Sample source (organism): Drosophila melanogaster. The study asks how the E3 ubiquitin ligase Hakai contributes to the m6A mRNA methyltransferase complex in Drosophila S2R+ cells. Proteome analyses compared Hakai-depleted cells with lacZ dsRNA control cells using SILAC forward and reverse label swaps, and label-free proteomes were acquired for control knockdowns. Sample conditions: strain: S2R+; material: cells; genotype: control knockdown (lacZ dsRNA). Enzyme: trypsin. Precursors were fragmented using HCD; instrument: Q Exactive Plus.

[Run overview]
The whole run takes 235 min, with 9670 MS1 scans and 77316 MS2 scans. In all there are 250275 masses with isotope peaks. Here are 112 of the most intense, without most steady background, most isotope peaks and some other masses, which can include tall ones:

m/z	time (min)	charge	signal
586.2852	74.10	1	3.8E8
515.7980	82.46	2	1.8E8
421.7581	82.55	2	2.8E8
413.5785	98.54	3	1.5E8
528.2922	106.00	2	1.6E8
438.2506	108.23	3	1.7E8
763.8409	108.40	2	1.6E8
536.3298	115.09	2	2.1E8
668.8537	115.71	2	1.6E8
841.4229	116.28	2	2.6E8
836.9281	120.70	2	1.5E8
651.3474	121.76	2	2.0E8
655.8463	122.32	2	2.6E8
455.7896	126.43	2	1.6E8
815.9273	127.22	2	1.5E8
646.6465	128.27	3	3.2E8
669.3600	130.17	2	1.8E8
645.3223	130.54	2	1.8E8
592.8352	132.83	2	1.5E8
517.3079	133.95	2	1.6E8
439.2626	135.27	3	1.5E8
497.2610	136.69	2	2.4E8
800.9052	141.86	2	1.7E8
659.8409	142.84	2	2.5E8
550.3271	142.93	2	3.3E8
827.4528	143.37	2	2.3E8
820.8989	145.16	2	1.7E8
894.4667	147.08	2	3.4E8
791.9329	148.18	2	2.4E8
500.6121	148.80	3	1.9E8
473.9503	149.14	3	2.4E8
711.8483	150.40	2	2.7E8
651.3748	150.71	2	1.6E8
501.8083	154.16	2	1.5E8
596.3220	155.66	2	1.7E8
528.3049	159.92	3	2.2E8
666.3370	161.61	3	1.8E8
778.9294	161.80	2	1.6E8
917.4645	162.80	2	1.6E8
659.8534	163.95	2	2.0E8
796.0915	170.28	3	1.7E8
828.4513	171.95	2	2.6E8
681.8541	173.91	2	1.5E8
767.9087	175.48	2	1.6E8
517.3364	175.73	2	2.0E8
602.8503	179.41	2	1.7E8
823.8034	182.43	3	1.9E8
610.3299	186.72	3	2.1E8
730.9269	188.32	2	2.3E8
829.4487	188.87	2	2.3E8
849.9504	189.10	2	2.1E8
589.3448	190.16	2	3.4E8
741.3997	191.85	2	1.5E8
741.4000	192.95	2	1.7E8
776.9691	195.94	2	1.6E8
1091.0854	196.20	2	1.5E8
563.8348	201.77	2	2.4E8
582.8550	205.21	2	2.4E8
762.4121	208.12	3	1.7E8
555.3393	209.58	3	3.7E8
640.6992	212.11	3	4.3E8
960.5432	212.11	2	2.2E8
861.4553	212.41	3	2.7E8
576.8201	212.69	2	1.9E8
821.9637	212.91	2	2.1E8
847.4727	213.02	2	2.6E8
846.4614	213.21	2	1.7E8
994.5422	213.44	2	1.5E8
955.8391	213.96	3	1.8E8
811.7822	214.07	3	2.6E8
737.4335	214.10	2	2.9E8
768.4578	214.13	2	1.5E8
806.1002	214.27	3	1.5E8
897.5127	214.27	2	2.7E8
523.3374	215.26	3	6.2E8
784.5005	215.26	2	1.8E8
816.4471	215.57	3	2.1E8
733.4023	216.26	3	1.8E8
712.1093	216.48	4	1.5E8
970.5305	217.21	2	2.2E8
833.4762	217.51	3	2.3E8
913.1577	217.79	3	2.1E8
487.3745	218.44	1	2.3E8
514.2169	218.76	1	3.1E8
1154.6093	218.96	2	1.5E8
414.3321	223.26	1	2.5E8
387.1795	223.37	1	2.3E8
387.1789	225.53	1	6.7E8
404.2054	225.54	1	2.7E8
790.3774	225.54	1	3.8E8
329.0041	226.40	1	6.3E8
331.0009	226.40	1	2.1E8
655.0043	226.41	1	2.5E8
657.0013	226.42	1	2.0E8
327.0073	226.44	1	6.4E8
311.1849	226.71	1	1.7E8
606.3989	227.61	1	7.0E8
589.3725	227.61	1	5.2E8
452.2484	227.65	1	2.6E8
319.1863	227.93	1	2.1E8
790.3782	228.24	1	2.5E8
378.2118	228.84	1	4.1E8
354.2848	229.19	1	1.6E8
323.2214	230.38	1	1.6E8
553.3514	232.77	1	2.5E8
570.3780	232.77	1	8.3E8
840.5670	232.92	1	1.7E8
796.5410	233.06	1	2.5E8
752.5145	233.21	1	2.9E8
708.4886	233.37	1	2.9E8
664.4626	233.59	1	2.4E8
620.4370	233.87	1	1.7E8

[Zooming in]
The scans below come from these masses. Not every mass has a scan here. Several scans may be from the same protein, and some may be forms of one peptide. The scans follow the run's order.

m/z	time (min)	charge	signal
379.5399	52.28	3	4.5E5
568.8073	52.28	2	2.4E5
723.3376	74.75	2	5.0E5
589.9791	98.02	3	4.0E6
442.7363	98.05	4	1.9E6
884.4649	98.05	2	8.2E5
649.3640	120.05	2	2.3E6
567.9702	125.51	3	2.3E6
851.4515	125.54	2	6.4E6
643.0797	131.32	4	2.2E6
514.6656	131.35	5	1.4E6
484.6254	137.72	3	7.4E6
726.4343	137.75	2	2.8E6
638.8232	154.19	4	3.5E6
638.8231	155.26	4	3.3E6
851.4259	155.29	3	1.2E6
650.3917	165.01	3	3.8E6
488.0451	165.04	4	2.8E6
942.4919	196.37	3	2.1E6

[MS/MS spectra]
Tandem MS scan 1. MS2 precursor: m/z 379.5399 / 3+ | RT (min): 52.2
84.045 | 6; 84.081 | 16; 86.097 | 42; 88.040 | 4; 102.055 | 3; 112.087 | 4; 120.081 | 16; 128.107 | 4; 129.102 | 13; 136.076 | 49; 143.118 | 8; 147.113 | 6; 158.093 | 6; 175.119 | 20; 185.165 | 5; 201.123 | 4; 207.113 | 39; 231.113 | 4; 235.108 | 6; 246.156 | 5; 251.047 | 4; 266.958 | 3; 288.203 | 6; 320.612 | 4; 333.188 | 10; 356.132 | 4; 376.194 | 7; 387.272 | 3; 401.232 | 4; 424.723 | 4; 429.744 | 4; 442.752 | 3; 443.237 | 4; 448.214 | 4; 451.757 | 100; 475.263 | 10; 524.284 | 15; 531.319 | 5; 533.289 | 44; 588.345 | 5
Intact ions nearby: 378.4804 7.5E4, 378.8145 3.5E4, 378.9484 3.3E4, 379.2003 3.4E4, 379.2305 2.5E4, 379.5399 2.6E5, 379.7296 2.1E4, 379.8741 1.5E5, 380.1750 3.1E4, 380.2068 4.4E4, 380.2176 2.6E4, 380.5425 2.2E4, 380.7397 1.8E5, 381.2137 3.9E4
Fragment assignments: [(175.119, "y1 +R"), (288.203, "y2 +L"), (387.272, "y3 +V"), (401.232, "y6++ +REE"), (451.757, "y7++ +T"), (533.289, "y8++ +Y"), (235.108, "b2 +AY"), (158.093, "y1-NH3"), (442.752, "y7-H2O++"), (524.284, "y8-H2O++"), (207.113, "a2"), (84.045, "E-H2O immonium"), (86.097, "L/I immonium"), (102.055, "E immonium"), (112.087, "R-NH3 immonium"), (136.076, "Y immonium")]
Peptide matches:
1. AYTREEVLR: 99%

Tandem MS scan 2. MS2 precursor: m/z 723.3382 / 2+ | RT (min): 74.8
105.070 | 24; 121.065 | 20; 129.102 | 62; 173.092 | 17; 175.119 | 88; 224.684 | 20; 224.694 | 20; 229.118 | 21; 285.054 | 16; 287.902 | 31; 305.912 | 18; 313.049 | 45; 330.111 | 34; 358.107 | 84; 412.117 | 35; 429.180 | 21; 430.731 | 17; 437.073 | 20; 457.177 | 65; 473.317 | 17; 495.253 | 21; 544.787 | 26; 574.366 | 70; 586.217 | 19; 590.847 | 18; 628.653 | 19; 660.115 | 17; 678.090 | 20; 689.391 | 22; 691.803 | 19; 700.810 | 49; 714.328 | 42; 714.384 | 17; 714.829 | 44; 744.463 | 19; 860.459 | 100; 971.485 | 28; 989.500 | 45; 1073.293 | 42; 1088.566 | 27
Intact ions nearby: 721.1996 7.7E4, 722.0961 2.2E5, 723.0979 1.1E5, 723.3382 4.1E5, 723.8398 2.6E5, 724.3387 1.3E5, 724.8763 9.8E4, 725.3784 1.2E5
Fragment assignments: [(175.119, "y1 +R"), (473.317, "y4 +GIK"), (574.366, "y5 +T"), (689.391, "y6 +D"), (860.459, "y8 +GN"), (430.731, "y8++"), (989.500, "y9 +E"), (495.253, "y9++"), (1088.566, "y10 +V"), (544.787, "y10++"), (358.107, "b2 +C(nem)E"), (457.177, "b3 +V"), (586.217, "b4 +E"), (971.485, "y9-H2O"), (330.111, "a2"), (429.180, "a3"), (714.328, "p-H2O++"), (714.829, "p-NH3++"), (229.118, "internal EV")]
Peptide matches:
1. C(nem)EVEGNDTGIKR: 99%

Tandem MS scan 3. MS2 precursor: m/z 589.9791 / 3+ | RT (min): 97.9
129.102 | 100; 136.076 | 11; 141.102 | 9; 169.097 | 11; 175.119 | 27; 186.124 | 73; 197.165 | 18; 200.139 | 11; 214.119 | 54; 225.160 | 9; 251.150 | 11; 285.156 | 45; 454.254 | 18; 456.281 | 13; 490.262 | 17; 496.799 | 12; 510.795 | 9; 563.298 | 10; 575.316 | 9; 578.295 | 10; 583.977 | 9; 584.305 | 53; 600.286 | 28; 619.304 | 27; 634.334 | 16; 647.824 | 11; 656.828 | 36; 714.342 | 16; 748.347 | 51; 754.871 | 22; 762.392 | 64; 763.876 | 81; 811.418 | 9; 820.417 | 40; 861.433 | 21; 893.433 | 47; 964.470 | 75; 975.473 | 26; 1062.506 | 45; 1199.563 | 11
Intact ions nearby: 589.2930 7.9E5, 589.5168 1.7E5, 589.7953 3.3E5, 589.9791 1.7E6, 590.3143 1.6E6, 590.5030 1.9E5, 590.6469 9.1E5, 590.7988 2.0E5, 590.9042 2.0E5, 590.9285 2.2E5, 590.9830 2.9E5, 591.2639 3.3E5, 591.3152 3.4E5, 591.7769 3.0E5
Fragment assignments: [(175.119, "y1 +R"), (490.262, "y4 +SVE"), (619.304, "y5 +E"), (748.347, "y6 +E"), (861.433, "y7 +I"), (975.473, "y8 +N"), (1062.506, "y9 +S"), (1199.563, "y10 +H"), (600.286, "y10++"), (656.828, "y11++ +L"), (714.342, "y12++ +D"), (763.876, "y13++ +V"), (820.417, "y14++ +I"), (456.281, "b4"), (454.254, "b8++"), (510.795, "b9++ +I"), (575.316, "b10++ +E"), (647.824, "y11-H2O++"), (754.871, "y13-H2O++"), (811.418, "y14-H2O++"), (225.160, "b2-NH3"), (583.977, "p-H2O+++"), (584.305, "p-NH3+++"), (251.150, "internal LH")]
Peptide matches:
1. KIVDLHSNIEESVER: 99%

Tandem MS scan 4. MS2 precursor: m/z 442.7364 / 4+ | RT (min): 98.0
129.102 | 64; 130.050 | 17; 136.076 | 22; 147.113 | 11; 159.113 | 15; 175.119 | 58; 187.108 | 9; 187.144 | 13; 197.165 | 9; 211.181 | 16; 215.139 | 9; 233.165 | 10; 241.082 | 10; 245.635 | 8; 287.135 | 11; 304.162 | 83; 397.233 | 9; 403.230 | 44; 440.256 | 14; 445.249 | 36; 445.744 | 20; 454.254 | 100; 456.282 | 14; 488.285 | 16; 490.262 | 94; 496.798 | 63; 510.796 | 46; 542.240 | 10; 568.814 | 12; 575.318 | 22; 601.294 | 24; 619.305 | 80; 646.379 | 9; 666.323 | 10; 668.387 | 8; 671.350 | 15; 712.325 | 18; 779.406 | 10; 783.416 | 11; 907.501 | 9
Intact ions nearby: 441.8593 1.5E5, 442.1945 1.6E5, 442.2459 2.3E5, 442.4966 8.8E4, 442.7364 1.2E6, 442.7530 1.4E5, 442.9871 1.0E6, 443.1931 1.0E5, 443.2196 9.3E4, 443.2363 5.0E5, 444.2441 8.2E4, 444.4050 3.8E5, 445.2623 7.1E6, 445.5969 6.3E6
Same neutral mass as scan 3, at another charge and at about the same time. Shared peaks include that scan's b4, b8++, b9++, b10++, y1, y4 and y5.
Fragment assignments: [(175.119, "y1 +R"), (304.162, "y2 +E"), (403.230, "y3 +V"), (490.262, "y4 +S"), (245.635, "y4++"), (619.305, "y5 +E"), (456.282, "b4"), (397.233, "b7++ +LHS"), (907.501, "b8 +N"), (454.254, "b8++"), (510.796, "b9++ +I"), (575.318, "b10++ +E"), (287.135, "y2-NH3"), (601.294, "y5-H2O"), (445.249, "b8-H2O++"), (445.744, "b8-NH3++"), (159.113, "internal SV-CO"), (187.108, "internal SV")]
Peptide matches:
1. KIVDLHSNIEESVER: 99%

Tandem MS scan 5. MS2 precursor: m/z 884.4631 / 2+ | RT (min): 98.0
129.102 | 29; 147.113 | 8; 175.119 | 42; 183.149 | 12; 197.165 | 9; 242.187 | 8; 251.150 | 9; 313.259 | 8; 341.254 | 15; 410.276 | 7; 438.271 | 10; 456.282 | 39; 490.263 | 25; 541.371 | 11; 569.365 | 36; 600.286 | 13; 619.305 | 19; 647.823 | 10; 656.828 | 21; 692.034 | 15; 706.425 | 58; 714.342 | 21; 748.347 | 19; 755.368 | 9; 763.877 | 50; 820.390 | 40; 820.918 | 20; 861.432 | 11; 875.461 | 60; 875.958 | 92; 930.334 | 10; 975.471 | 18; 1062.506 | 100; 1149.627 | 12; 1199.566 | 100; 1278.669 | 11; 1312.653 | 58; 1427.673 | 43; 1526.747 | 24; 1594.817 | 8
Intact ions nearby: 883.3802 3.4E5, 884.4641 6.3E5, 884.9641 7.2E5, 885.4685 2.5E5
The same neutral mass as scan 3, in a different charge state and at about the same time. Shared peaks include that scan's y7, y8, y9, y10, y10++, y11++, y12++ and y13++.
Fragment assignments: [(175.119, "y1 +R"), (490.263, "y4 +SVE"), (619.305, "y5 +E"), (748.347, "y6 +E"), (861.432, "y7 +I"), (975.471, "y8 +N"), (1062.506, "y9 +S"), (1199.566, "y10 +H"), (600.286, "y10++"), (1312.653, "y11 +L"), (656.828, "y11++"), (1427.673, "y12 +D"), (714.342, "y12++"), (1526.747, "y13 +V"), (763.877, "y13++"), (242.187, "b2 +KI"), (341.254, "b3 +V"), (456.282, "b4 +D"), (569.365, "b5 +L"), (706.425, "b6 +H"), (1149.627, "b10"), (1278.669, "b11 +E"), (647.823, "y11-H2O++"), (755.368, "y13-NH3++"), (438.271, "b4-H2O"), (313.259, "a3"), (541.371, "a5"), (875.461, "p-H2O++"), (875.958, "p-NH3++"), (251.150, "internal LH")]
Peptide matches:
1. KIVDLHSNIEESVER: 99%

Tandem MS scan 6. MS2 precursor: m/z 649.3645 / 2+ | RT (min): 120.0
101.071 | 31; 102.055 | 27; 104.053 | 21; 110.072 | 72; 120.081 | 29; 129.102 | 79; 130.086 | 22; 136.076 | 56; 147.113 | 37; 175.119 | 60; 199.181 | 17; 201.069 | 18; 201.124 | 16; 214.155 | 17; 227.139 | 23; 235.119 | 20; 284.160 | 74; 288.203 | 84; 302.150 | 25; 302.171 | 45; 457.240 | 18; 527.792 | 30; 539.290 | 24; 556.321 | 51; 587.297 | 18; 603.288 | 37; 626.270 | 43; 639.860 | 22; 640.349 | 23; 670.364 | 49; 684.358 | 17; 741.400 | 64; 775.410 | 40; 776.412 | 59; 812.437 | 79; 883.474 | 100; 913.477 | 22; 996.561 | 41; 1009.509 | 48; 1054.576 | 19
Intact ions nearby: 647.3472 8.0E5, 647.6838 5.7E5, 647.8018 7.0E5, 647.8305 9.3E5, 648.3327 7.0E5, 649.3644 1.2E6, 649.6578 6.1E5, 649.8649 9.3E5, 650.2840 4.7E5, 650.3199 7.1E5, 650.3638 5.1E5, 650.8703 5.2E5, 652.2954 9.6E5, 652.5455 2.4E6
Fragment assignments: [(175.119, "y1 +R"), (556.321, "y5"), (670.364, "y6 +N"), (741.400, "y7 +A"), (812.437, "y8 +A"), (883.474, "y9 +A"), (996.561, "y10 +L"), (302.171, "b3 +TSI"), (539.290, "y5-NH3"), (284.160, "b3-H2O")]
Peptide matches:
1. TSILAAANPINGR: 99%

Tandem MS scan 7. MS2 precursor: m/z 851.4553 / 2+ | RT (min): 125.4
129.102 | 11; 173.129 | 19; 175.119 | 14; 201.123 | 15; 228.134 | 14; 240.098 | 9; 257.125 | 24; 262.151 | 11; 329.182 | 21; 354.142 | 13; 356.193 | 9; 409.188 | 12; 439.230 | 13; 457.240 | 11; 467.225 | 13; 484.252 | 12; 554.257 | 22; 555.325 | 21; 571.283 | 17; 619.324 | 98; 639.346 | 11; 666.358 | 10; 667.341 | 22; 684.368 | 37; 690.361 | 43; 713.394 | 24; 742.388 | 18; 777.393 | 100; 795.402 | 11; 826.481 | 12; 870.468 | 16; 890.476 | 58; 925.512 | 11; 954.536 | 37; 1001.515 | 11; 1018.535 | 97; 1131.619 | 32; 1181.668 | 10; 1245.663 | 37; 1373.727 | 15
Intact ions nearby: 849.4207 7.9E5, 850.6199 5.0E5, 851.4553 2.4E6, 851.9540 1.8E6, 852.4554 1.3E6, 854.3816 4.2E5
Fragment assignments: [(175.119, "y1 +R"), (262.151, "y2 +S"), (409.188, "y3 +M(ox)"), (619.324, "y5 +PI"), (690.361, "y6 +A"), (777.393, "y7 +S"), (890.476, "y8 +L"), (1018.535, "y9 +Q"), (1131.619, "y10 +I"), (1245.663, "y11 +N"), (1373.727, "y12 +Q"), (201.123, "b2 +SL"), (329.182, "b3 +Q"), (457.240, "b4 +Q"), (571.283, "b5 +N"), (684.368, "b6 +I"), (925.512, "b8 +QL"), (555.325, "y5-CH4SO"), (713.394, "y7-CH4SO"), (826.481, "y8-CH4SO"), (954.536, "y9-CH4SO"), (1001.515, "y9-NH3"), (1181.668, "y11-CH4SO"), (742.388, "y13-H2O++"), (439.230, "b4-H2O"), (554.257, "b5-NH3"), (666.358, "b6-H2O"), (667.341, "b6-NH3"), (795.402, "b7-NH3"), (173.129, "a2"), (228.134, "internal NI"), (257.125, "internal QQ"), (356.193, "internal QNI"), (484.252, "internal LQQN")]
Peptide matches:
1. SLQQNIQLSAPIM(ox)SR: 99%

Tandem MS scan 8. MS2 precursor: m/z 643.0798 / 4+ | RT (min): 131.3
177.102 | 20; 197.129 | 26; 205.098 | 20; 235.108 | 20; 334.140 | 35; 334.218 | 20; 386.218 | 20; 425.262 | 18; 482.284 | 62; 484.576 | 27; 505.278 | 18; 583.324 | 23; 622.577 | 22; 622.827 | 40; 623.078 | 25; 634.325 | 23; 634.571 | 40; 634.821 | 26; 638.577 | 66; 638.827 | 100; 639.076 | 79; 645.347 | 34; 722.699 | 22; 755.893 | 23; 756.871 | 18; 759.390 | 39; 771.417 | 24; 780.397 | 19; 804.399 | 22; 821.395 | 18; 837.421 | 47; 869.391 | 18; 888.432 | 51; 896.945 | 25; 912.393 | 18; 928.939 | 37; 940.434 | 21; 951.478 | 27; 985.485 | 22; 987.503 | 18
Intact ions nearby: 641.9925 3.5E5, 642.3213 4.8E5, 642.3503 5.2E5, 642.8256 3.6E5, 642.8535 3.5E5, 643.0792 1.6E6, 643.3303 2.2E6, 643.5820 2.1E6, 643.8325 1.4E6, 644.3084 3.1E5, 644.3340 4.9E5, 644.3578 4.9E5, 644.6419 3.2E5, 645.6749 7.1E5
Fragment assignments: [(425.262, "y3 +HLR"), (482.284, "y4 +G"), (645.347, "y5 +Y"), (759.390, "y6 +N"), (888.432, "y7 +E"), (987.503, "y8 +V"), (756.871, "y13++"), (821.395, "y14++ +E"), (928.939, "y16++ +SQ"), (985.485, "y17++ +I"), (722.699, "y19+++ +PV"), (896.945, "y16-CH4SO++"), (386.218, "b3-H2O"), (583.324, "b5-NH3"), (638.577, "p-H2O++++"), (638.827, "p-NH3++++"), (197.129, "internal PV"), (639.076, "p-NH3++++ isotope")]
Peptide matches:
1. QFKPVISQEAGHM(ox)LVENYGHLR: 99%

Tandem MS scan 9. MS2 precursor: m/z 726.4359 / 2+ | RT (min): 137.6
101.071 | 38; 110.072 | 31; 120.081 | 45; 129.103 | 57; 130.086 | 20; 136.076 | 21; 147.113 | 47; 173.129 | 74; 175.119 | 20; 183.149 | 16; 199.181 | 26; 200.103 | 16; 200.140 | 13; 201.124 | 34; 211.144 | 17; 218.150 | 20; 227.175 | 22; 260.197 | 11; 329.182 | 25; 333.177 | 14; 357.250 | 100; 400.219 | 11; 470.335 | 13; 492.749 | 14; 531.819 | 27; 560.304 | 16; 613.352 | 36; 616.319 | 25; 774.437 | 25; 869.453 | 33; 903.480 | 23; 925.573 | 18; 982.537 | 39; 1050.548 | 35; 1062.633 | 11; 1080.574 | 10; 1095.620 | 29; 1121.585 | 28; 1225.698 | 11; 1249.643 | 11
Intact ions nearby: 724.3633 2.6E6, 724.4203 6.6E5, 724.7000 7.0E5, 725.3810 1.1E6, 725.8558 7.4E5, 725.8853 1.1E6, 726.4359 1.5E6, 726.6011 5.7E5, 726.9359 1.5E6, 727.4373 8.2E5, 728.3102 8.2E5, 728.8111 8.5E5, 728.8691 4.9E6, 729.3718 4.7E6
Fragment assignments: [(147.113, "y1 +K"), (260.197, "y2 +L"), (357.250, "y3 +P"), (470.335, "y4 +I"), (925.573, "y8"), (1062.633, "y9 +H"), (531.819, "y9++"), (1225.698, "y10 +Y"), (613.352, "y10++"), (227.175, "b2 +LI"), (869.453, "b7"), (982.537, "b8 +I"), (1095.620, "b9 +I"), (129.103, "y1-H2O"), (130.086, "y1-NH3"), (199.181, "a2"), (183.149, "internal IP-CO"), (211.144, "internal IP"), (101.071, "Q immonium"), (110.072, "H immonium"), (136.076, "Y immonium")]
Peptide matches:
1. LIYHDQVIIPLK: 99%

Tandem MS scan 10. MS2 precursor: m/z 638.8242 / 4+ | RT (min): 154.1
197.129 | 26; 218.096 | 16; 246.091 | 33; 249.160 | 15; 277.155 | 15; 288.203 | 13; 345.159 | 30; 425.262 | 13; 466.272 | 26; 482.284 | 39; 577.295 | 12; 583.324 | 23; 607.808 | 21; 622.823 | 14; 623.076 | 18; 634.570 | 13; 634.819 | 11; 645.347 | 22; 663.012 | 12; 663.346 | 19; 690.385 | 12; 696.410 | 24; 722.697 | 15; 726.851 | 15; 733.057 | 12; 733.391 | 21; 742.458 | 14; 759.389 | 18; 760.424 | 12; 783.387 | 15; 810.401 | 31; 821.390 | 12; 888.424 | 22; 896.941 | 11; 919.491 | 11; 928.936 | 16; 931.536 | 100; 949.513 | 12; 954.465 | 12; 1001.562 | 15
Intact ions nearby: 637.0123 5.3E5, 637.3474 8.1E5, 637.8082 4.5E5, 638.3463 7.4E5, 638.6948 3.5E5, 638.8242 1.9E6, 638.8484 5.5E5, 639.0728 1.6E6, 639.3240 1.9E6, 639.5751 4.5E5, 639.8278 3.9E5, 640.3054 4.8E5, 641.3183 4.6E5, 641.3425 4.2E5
Relative to scan 8, this peptide measures about 17.02 Da lighter. Shared peaks include scan 8's y3, y4, y5, y6, y7, y14++, y16++ and y19+++.
Fragment assignments: [(288.203, "y2 +LR"), (425.262, "y3 +H"), (482.284, "y4 +G"), (645.347, "y5 +Y"), (759.389, "y6 +N"), (888.424, "y7 +E"), (821.390, "y14++"), (928.936, "y16++ +SQ"), (722.697, "y19+++ +PVI"), (583.324, "b5"), (696.410, "b6 +I"), (726.851, "b13++"), (783.387, "b14++ +L"), (954.465, "b17++ +VEN"), (896.941, "y16-CH4SO++"), (622.823, "p-CH4SO++++"), (634.570, "p-NH3++++"), (623.076, "p-CH4SO++++ isotope"), (634.819, "p-NH3++++ isotope")]
Peptide matches:
1. (pyro)-QFKPVISQEAGHM(ox)LVENYGHLR: 99%

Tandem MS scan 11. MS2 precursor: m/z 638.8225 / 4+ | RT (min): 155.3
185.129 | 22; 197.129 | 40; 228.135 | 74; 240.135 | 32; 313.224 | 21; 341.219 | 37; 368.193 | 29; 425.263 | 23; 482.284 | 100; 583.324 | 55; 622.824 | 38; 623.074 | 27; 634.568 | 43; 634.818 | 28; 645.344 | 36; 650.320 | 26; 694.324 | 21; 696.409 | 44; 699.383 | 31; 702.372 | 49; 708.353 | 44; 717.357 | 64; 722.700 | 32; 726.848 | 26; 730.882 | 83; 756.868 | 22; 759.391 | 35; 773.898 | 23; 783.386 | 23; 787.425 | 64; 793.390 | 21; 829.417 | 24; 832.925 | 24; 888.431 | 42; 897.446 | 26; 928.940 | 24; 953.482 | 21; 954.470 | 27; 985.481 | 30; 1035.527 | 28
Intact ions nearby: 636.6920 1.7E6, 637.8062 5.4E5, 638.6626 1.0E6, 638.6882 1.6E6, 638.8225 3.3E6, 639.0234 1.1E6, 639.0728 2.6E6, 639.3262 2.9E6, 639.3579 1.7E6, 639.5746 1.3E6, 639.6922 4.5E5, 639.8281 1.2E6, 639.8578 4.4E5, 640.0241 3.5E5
The same precursor as scan 10. Recurring here: scan 10's b17++, y3, y4, y5, y6, y7, y16++ and y19+++.
Fragment assignments: [(425.263, "y3 +HLR"), (482.284, "y4 +G"), (645.344, "y5 +Y"), (759.391, "y6 +N"), (888.431, "y7 +E"), (756.868, "y13++"), (928.940, "y16++ +SQE"), (985.481, "y17++ +I"), (722.700, "y19+++ +PV"), (583.324, "b5"), (696.409, "b6 +I"), (726.848, "b13++"), (783.386, "b14++ +L"), (832.925, "b15++ +V"), (897.446, "b16++ +E"), (954.470, "b17++ +N"), (793.390, "b21+++"), (953.482, "y17-CH4SO++"), (622.824, "p-CH4SO++++"), (634.568, "p-NH3++++"), (197.129, "internal PV"), (623.074, "p-CH4SO++++ isotope"), (634.818, "p-NH3++++ isotope")]
Peptide matches:
1. (pyro)-QFKPVISQEAGHM(ox)LVENYGHLR: 99%

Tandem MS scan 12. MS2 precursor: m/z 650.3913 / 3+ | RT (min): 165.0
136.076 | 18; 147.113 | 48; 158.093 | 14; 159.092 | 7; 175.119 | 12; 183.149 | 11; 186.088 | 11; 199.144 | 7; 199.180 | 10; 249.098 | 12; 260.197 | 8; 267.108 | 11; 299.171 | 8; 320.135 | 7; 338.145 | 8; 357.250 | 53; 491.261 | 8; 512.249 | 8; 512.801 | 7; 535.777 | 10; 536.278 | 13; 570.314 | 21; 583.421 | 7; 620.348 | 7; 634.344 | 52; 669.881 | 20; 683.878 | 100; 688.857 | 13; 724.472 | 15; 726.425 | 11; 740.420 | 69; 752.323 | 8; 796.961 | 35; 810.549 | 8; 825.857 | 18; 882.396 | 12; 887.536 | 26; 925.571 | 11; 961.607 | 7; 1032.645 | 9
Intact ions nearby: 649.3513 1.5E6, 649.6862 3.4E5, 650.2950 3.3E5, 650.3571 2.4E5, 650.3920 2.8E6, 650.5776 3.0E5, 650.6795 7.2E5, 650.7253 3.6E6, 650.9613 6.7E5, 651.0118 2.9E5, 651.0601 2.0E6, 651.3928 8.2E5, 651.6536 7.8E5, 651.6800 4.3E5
Compared with scan 9, this peptide measures about 497.29 Da heavier. The peaks in common include that scan's y1, y2, y3 and y8. Moved by the same mass: that scan's b2 to 724.472 (b6 here).
Fragment assignments: [(147.113, "y1 +K"), (260.197, "y2 +L"), (357.250, "y3 +P"), (583.421, "y5 +II"), (810.549, "y7 +QV"), (925.571, "y8 +D"), (724.472, "b6"), (887.536, "b7 +Y"), (512.801, "b8++ +H"), (570.314, "b9++ +D"), (634.344, "b10++ +Q"), (683.878, "b11++ +V"), (740.420, "b12++ +I"), (796.961, "b13++ +I"), (199.180, "a2"), (136.076, "Y immonium")]
Peptide matches:
1. LIDRLIYHDQVIIPLK: 99%

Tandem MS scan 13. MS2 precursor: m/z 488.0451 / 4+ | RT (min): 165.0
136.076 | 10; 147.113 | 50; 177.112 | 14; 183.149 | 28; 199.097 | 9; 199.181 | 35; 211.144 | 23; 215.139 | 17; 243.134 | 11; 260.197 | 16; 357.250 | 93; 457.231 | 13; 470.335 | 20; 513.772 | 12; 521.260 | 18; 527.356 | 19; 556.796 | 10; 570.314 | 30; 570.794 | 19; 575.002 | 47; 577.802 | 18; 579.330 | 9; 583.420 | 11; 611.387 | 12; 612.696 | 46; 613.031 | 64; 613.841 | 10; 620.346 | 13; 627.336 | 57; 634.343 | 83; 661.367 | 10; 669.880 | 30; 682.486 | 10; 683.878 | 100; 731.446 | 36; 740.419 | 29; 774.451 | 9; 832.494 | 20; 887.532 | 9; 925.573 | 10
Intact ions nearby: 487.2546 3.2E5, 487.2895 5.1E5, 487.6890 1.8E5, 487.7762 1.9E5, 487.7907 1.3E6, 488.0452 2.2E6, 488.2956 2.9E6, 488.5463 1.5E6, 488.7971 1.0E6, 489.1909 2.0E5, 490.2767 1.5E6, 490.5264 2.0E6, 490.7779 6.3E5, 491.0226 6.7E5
Same neutral mass as scan 12, in a different charge state and at about the same time. Recurring here: scan 12's b10++, b11++, b12++, y1, y2, y3, y5 and y8.
Fragment assignments: [(147.113, "y1 +K"), (260.197, "y2 +L"), (357.250, "y3 +P"), (470.335, "y4 +I"), (583.420, "y5 +I"), (682.486, "y6 +V"), (925.573, "y8 +DQ"), (575.002, "y14+++"), (612.696, "y15+++ +I"), (611.387, "b5"), (887.532, "b7 +IY"), (570.314, "b9++ +HD"), (634.343, "b10++ +Q"), (683.878, "b11++ +V"), (740.419, "b12++ +I"), (199.181, "a2"), (183.149, "internal IP-CO"), (211.144, "internal IP"), (136.076, "Y immonium"), (613.031, "y15+++ isotope")]
Peptide matches:
1. LIDRLIYHDQVIIPLK: 99%

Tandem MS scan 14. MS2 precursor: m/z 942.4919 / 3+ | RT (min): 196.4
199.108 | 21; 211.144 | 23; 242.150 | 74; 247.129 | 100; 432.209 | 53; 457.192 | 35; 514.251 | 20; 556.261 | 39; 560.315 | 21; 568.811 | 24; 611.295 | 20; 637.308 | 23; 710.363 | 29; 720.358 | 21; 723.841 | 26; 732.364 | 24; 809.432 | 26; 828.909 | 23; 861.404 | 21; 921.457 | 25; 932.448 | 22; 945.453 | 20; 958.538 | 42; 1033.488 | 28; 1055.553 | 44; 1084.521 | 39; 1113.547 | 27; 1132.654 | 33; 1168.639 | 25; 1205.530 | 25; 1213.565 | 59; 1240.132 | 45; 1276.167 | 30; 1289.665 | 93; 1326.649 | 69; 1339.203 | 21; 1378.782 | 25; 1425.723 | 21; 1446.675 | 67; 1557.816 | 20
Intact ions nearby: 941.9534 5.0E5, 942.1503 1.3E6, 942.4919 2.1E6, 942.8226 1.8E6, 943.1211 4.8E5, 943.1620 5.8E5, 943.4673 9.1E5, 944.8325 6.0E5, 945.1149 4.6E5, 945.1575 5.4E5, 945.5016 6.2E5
Fragment assignments: [(247.129, "y2 +VE"), (720.358, "y6"), (1055.553, "y9 +VVH"), (1168.639, "y10 +L"), (1378.782, "y12 +PL"), (242.150, "b2 +IQ"), (958.538, "b8"), (1446.675, "b12"), (723.841, "b12++"), (828.909, "b14++ +PL"), (1240.132, "b21++"), (1289.665, "b22++ +V"), (1339.203, "b23++ +V"), (211.144, "internal PL")]
Peptide matches:
1. IQVQKDFVEEDDPLLVVHPNYVVE selected as M+1: 90%

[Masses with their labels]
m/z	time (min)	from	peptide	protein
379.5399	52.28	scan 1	AYTREEVLR	Mcm6
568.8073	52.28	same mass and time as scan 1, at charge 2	AYTREEVLR	Mcm6
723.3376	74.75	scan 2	C(nem)EVEGNDTGIKR	Mcm6
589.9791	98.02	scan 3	KIVDLHSNIEESVER	Mcm6
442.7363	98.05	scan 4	KIVDLHSNIEESVER	Mcm6
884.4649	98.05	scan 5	KIVDLHSNIEESVER	Mcm6
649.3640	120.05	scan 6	TSILAAANPINGR	Mcm6
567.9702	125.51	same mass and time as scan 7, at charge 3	SLQQNIQLSAPIM(ox)SR	Mcm6
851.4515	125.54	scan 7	SLQQNIQLSAPIM(ox)SR	Mcm6
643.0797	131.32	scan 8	QFKPVISQEAGHM(ox)LVENYGHLR	Mcm6
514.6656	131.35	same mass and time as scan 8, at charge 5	QFKPVISQEAGHM(ox)LVENYGHLR	Mcm6
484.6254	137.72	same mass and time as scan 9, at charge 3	LIYHDQVIIPLK	Mcm6
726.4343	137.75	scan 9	LIYHDQVIIPLK	Mcm6
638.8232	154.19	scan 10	(pyro)-QFKPVISQEAGHM(ox)LVENYGHLR	Mcm6
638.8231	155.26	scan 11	(pyro)-QFKPVISQEAGHM(ox)LVENYGHLR	Mcm6
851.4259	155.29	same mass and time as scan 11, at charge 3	(pyro)-QFKPVISQEAGHM(ox)LVENYGHLR	Mcm6
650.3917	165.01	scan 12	LIDRLIYHDQVIIPLK	Mcm6
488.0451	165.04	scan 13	LIDRLIYHDQVIIPLK	Mcm6
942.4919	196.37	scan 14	IQVQKDFVEEDDPLLVVHPNYVVE selected as M+1	Mcm6

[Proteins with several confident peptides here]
- Scans 1, 2, 3, 4, 5, 6, 7, 8, 9, 10, 11, 12, 13 and 14: 9 peptides of DNA replication licensing factor Mcm6 (Mcm6, Q9V461). These scans cover residues 489-501, 507-521, 543-566, 573-594, 729-740, 771-786 and 794-817 of its 817 residues.